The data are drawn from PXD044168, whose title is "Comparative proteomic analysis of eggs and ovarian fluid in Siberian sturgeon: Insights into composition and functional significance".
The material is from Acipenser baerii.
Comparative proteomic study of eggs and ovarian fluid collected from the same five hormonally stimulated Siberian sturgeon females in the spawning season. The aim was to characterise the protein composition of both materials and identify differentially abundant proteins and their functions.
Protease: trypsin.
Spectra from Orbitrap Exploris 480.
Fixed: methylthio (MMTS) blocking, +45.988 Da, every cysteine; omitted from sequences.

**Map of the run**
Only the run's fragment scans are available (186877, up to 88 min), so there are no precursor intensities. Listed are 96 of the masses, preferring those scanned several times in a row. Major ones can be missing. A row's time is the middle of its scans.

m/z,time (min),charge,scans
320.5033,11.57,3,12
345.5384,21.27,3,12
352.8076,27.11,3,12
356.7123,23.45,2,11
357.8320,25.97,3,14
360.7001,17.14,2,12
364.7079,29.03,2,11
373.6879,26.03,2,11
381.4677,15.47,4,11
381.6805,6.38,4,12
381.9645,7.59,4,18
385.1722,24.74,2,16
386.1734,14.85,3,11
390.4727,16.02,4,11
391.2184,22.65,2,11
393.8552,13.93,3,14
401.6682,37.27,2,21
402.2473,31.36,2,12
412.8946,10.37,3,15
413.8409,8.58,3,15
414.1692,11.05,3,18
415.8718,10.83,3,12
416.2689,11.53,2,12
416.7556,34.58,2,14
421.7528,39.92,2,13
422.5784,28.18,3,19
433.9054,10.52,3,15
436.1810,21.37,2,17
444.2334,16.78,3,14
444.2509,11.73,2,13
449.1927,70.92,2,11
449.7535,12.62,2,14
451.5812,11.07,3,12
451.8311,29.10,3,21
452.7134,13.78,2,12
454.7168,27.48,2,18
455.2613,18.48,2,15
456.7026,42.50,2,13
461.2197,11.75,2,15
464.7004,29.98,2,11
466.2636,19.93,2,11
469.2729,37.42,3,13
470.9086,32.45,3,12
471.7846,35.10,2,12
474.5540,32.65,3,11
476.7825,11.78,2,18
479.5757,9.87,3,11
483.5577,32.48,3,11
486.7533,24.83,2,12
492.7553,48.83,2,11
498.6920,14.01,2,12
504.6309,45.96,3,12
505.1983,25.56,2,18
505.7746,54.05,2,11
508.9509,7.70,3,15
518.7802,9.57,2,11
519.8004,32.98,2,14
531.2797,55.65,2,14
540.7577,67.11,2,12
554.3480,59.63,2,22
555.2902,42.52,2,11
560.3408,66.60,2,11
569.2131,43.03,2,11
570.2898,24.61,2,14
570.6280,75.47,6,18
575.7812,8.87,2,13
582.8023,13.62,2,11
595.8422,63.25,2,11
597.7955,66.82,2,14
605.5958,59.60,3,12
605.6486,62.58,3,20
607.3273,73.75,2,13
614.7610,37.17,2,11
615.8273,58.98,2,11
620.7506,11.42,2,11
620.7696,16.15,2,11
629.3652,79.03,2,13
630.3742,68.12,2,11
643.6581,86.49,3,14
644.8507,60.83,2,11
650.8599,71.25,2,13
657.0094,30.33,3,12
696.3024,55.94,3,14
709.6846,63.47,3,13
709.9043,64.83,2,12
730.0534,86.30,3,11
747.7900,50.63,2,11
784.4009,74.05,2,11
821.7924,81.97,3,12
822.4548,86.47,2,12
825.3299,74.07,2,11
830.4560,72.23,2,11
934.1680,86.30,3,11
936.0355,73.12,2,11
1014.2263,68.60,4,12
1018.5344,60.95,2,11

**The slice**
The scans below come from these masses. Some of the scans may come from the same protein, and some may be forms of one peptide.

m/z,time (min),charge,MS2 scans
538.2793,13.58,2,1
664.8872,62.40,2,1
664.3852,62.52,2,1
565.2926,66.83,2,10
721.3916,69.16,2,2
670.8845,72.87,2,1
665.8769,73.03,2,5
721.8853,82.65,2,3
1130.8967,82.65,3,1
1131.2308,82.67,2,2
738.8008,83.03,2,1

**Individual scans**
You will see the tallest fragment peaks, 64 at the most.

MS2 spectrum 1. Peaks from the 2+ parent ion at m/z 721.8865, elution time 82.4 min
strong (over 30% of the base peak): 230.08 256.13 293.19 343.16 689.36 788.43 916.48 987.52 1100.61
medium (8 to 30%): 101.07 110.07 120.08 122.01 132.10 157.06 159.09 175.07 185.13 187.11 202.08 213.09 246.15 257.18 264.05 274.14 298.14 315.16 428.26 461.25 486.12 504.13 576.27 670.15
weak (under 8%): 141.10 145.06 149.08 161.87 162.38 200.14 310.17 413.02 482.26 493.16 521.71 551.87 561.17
Ion assignments:
- y4, 461.25
- y5 +D, 576.27
- y6 +L, 689.36
- y7 +V, 788.43
- y8 +Q, 916.48
- y9 +A, 987.52
- y10 +L, 1100.61
- b2 +NN[+0.9840], 230.08
- b3 +I, 343.16
- a2, 202.08
- a3, 315.16
- int. LA, 185.13
- immonium Q, 101.07
Peptide call: NN[+0.9840]ILAQVLDQSAR
P(correct): 0.50
Next best: N[+0.9840]NILAQVLDQSAR (prob. 0.35)
Source protein: Programmed cell death protein 5 (EOD39_3811, A0A444ULE6, Acipenser ruthenus)

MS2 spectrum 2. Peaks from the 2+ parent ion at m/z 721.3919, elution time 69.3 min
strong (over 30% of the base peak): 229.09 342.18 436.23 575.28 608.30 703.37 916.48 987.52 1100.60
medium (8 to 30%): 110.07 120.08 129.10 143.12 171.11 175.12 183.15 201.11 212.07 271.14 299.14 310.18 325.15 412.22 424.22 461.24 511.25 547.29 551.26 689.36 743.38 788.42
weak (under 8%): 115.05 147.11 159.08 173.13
Ion assignments:
- y1 +R, 175.12
- y6, 689.36
- y7 +V, 788.42
- y8 +Q, 916.48
- y9 +A, 987.52
- y10 +L, 1100.60
- b2 +NN, 229.09
- b3 +I, 342.18
- b2-NH3, 212.07
- b3-NH3, 325.15
Peptide call: NNILAQVLDQSAR
P(correct): 0.99
Source protein: Programmed cell death protein 5 (EOD39_3811, A0A444ULE6, Acipenser ruthenus)

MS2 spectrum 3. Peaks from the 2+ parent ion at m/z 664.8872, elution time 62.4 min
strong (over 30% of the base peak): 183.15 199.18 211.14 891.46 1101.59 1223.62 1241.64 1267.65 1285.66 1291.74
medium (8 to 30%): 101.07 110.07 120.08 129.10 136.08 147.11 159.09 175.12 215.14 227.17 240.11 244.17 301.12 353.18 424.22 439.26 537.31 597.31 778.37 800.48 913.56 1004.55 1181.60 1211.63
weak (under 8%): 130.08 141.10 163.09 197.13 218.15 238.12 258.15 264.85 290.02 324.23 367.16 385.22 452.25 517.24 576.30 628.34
Ion assignments:
- y1 +K, 147.11
- y2 +A, 218.15
- y4 +YA, 452.25
- y7 +DPN, 778.37
- y8 +L, 891.46
- y9 +I, 1004.55
- y10 +P, 1101.59
- b2 +LL, 227.17
- b3 +P, 324.23
- y1-H2O, 129.10
- a2, 199.18
- int. PILD, 439.26
- int. PNYAA, 517.24
- immonium Y, 136.08
Peptide call: LLPILDPNYAAK at M+1
P(correct): 0.99
Source protein: Epidermal retinol dehydrogenase 2 isoform X2 (SDR16C5, A0AAD8LTE5, Acipenser oxyrinchus)

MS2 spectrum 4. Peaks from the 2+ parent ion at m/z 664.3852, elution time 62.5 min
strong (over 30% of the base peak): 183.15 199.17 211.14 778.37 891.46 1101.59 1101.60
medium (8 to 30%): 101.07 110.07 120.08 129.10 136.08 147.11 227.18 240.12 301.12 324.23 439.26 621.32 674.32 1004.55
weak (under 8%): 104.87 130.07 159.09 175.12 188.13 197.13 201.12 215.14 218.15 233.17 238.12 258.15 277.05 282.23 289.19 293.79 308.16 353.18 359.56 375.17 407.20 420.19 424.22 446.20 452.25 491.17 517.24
Ion assignments:
- y2 +AK, 218.15
- y3 +A, 289.19
- y4 +Y, 452.25
- y7 +DPN, 778.37
- y8 +L, 891.46
- y9 +I, 1004.55
- y10 +P, 1101.59
- b2 +LL, 227.18
- b3 +P, 324.23
- y1-H2O, 129.10
- y2-NH3, 201.12
- int. PNY, 375.17
- int. NYAA, 420.19
- int. PILD, 439.26
- int. PNYA, 446.20
- int. PNYAA, 517.24
- immonium Y, 136.08
Peptide call: LLPILDPNYAAK
P(correct): 0.99
Source protein: Epidermal retinol dehydrogenase 2 isoform X2 (SDR16C5, A0AAD8LTE5, Acipenser oxyrinchus)

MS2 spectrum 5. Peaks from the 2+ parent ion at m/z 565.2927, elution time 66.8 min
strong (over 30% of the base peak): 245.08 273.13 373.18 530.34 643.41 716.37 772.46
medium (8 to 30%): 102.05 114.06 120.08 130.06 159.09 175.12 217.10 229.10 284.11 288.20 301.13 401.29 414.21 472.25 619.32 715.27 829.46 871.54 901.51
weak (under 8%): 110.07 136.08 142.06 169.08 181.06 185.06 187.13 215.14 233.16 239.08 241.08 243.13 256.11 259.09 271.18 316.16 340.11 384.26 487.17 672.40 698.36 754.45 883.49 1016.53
Ion assignments:
- y1 +R, 175.12
- y2 +L, 288.20
- y3 +I, 401.29
- y4 +E, 530.34
- y5 +L, 643.41
- y6 +E, 772.46
- y7 +E, 901.51
- y8 +D, 1016.53
- b1 +[+42.0106]-A, 114.06
- b4 +DEE, 487.17
- y2-NH3, 271.18
- y3-NH3, 384.26
- y6-H2O, 754.45
- y7-H2O, 883.49
- b3-H2O, 340.11
- immonium E, 102.05
Peptide call: [+42.0106]-ADEELEILR
P(correct): 0.99
Source protein: Programmed cell death protein 5 (EOD39_3811, A0A444ULE6, Acipenser ruthenus)

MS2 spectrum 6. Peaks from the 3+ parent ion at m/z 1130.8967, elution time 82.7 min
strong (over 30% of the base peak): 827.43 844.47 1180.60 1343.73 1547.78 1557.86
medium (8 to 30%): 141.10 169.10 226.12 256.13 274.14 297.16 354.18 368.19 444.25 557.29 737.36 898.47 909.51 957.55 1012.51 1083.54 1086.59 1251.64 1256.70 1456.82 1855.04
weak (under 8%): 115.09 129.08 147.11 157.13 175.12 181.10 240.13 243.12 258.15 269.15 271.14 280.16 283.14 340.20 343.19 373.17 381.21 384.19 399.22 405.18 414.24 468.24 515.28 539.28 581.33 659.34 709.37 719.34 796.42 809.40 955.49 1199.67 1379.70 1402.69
Ion assignments:
- y1 +K, 147.11
- y4 +PAE, 444.25
- y5 +A, 515.28
- y5^2+, 258.15
- y7 +GS, 659.34
- y9 +PA, 827.43
- y10 +A, 898.47
- y11 +G, 955.49
- y12 +G, 1012.51
- y13 +A, 1083.54
- y14 +P, 1180.60
- y15 +A, 1251.64
- y17 +GA, 1379.70
- y19 +PA, 1547.78
- b4, 343.19
- b6 +VD, 557.29
- b14, 1402.69
- y9-H2O, 809.40
- b6-H2O, 539.28
- b9-H2O, 796.42
- b10-H2O, 909.51
- a2, 157.13
- int. AP-CO, 141.10
- int. AP, 169.10
- int. PAG, 226.12
- int. AAP, 240.13
- int. NVG, 271.14
- int. PAGG, 283.14
- int. GAAP, 297.16
- int. PAGGA, 354.18
- int. PAGAA, 368.19
- int. ASVD, 373.17
- int. PAGSA, 384.19
Peptide call: ALASVDIGSLICNVGAGGGAAPAGAAPAGGAPAGSAPAEK
P(correct): 0.90
Source protein: Large ribosomal subunit protein P1 (EOD39_13310, A0A662YQP7, Acipenser ruthenus)

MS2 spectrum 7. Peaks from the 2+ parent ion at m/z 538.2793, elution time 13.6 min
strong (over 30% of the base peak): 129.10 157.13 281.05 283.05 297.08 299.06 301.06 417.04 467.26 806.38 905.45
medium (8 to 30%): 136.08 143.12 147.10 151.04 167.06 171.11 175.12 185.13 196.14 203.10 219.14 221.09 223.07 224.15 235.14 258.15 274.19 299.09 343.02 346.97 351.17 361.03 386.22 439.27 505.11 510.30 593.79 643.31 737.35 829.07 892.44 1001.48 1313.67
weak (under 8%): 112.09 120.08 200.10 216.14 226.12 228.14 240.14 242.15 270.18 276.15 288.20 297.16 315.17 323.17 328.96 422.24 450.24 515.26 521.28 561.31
Ion assignments:
- y1 +R, 175.12
- y3 +PN, 386.22
- y4 +E, 515.26
- y5 +Q, 643.31
- y6 +Y, 806.38
- y7 +V, 905.45
- b2 +AV, 171.11
- b3 +V, 270.18
- b5 +YQ, 561.31
- a2, 143.12
- immonium R-NH3, 112.09
- immonium Y, 136.08
Peptide call: AVVYQEPNR
P(correct): 0.99
Source protein: Phosphoribosyl pyrophosphate synthase-associated protein 1 isoform X1 (PRPSAP1, A0AAD8D9F2, Acipenser oxyrinchus)

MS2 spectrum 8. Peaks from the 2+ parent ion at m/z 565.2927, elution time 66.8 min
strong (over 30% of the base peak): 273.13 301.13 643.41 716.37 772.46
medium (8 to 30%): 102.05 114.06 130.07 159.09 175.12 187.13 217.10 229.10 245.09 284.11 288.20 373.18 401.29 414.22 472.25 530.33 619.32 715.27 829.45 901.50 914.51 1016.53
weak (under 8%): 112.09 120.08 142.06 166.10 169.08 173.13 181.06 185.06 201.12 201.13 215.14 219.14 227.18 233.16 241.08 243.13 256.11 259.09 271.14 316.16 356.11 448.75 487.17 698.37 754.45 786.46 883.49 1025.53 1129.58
Same precursor as scan 5 and at about the same time. The peaks in common include that scan's y1, y2, y3, y4, y5, y6, y7 and y8.
Ion assignments:
- y1 +R, 175.12
- y2 +L, 288.20
- y3 +I, 401.29
- y4 +E, 530.33
- y5 +L, 643.41
- y6 +E, 772.46
- y7 +E, 901.50
- y8 +D, 1016.53
- b1 +[+42.0106]-A, 114.06
- b4 +DEE, 487.17
- y6-H2O, 754.45
- y7-H2O, 883.49
- immonium E, 102.05
- immonium R-NH3, 112.09
Peptide call: [+42.0106]-ADEELEILR
P(correct): 0.99
Source protein: Programmed cell death protein 5 (EOD39_3811, A0A444ULE6, Acipenser ruthenus)

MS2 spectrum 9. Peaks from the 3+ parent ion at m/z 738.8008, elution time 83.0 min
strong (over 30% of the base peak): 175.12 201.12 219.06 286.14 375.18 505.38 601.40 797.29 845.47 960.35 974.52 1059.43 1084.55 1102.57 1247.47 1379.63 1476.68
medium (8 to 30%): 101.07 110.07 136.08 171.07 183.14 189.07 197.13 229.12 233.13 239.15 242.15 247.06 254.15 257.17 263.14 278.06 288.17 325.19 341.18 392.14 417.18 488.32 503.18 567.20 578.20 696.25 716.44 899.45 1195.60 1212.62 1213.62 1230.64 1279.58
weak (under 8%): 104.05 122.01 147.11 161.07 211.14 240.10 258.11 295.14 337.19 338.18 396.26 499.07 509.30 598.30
Ion assignments: no ion series assigned
Peptide call: no reliable match
Seems to contain ions of: DIGMVYTEQCDR/2 at m/z 738.30, with y1 175.12, b2 229.12, b3 286.14, b4 417.18, y4 567.20, y5 696.25, y6 797.29, y7 960.35, y8 1059.43

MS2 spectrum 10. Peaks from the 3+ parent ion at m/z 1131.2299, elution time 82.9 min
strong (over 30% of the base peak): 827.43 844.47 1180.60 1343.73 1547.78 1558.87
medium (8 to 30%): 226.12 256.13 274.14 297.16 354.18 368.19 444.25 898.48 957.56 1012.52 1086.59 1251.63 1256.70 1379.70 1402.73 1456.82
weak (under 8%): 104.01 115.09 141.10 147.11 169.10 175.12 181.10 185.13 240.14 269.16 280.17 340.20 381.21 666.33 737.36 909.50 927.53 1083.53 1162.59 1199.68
Ion assignments:
- y1 +K, 147.11
- y4 +PAE, 444.25
- y9, 827.43
- y10 +A, 898.48
- y12 +GG, 1012.52
- y13 +A, 1083.53
- y14 +P, 1180.60
- y15 +A, 1251.63
- y17 +GA, 1379.70
- y19 +PA, 1547.78
- b2 +AL, 185.13
- b10, 927.53
- b14, 1402.73
- y14-H2O, 1162.59
- b10-H2O, 909.50
- int. AP-CO, 141.10
- int. AP, 169.10
- int. PAG, 226.12
- int. AAP, 240.14
- int. GAAP, 297.16
- int. PAGGA, 354.18
- int. PAGAA, 368.19
Peptide call: ALASVDIGSLICNVGAGGGAAPAGAAPAGGAPAGSAPAEK at M+1
P(correct): 0.80
Next best: ALASVDIGSLICN[+0.9840]VGAGGGAAPAGAAPAGGAPAGSAPAEK (prob. 0.05)
Source protein: Large ribosomal subunit protein P1 (EOD39_13310, A0A662YQP7, Acipenser ruthenus)

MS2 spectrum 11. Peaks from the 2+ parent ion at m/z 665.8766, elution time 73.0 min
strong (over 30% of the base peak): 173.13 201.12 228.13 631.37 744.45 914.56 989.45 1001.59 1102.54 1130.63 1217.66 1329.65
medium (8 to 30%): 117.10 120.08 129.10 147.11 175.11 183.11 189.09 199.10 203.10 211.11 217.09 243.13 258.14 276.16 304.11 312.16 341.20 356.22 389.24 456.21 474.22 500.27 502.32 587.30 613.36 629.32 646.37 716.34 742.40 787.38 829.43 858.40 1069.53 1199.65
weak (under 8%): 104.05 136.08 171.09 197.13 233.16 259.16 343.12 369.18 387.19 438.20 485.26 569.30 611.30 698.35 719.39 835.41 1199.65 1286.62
Ion assignments:
- y1 +K, 147.11
- y2 +E, 276.16
- y3 +L, 389.24
- y4 +I, 502.32
- y5 +E, 631.37
- y6 +I, 744.45
- y8 +GL, 914.56
- y9 +S, 1001.59
- y10 +E, 1130.63
- y11 +S, 1217.66
- b2 +IS, 201.12
- b5 +ESG, 474.22
- b6 +L, 587.30
- b8 +IE, 829.43
- y1-H2O, 129.10
- y2-H2O, 258.14
- y5-H2O, 613.36
- y11-H2O, 1199.65
- b2-H2O, 183.11
- b3-H2O, 312.16
- b5-H2O, 456.21
- a2, 173.13
- int. IE, 243.13
- int. SES, 304.11
- int. LIE, 356.22
- int. ESGL, 387.19
- int. EILE, 485.26
Peptide call: ISESGLIEILEK
P(correct): 0.99
Source protein: Programmed cell death protein 5 (EOD39_3811, A0A444ULE6, Acipenser ruthenus)

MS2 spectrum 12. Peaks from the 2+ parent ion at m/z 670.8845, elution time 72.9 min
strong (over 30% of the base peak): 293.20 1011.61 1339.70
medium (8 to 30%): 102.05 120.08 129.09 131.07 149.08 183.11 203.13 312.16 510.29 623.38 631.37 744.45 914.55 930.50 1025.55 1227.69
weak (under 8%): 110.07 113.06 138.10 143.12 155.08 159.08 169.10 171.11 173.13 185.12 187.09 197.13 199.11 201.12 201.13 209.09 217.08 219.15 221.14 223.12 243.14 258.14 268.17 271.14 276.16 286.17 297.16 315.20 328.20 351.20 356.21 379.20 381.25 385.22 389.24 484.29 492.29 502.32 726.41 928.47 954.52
Ion assignments:
- y2 +EK, 276.16
- y3 +L, 389.24
- y4 +I, 502.32
- y5 +E, 631.37
- y6 +I, 744.45
- y8 +GL, 914.55
- y9 +P, 1011.61
- y11 +SE, 1227.69
- b2 +IS, 201.12
- y2-H2O, 258.14
- b2-H2O, 183.11
- b3-H2O, 312.16
- a2, 173.13
- int. PGL, 268.17
- int. PGLI, 381.25
- int. PGLIE, 510.29
- int. PGLIEI, 623.38
- immonium E, 102.05
Peptide call: ISEPGLIEILEK
P(correct): 0.99
Source protein: a variant or close relative of Programmed cell death protein 5 (EOD39_3811, A0A444ULE6, Acipenser ruthenus)

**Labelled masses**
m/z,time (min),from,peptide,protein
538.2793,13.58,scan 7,AVVYQEPNR,PRPSAP1
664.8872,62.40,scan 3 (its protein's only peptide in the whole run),LLPILDPNYAAK at M+1,SDR16C5 (rests on one peptide)
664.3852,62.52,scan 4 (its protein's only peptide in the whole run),LLPILDPNYAAK,SDR16C5 (rests on one peptide)
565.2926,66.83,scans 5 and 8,[+42.0106]-ADEELEILR,Programmed cell death protein 5 (A0A444ULE6)
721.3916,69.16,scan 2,NNILAQVLDQSAR,Programmed cell death protein 5 (A0A444ULE6)
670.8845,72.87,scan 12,ISEPGLIEILEK,a variant or close relative of Programmed cell death protein 5 (A0A444ULE6)
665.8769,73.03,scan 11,ISESGLIEILEK,Programmed cell death protein 5 (A0A444ULE6)
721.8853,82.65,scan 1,NN[+0.9840]ILAQVLDQSAR (uncertain),Programmed cell death protein 5 (A0A444ULE6)
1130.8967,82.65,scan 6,ALASVDIGSLICNVGAGGGAAPAGAAPAGGAPAGSAPAEK,Large ribosomal subunit protein P1 (A0A662YQP7)
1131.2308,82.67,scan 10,ALASVDIGSLICNVGAGGGAAPAGAAPAGGAPAGSAPAEK at M+1 (uncertain),Large ribosomal subunit protein P1 (A0A662YQP7)
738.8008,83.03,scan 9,not assigned,-

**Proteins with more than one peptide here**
- Scans 1, 2, 5, 8, 11 and 12: 4 peptides of Programmed cell death protein 5 (EOD39_3811, A0A444ULE6, Acipenser ruthenus) or of its close relatives.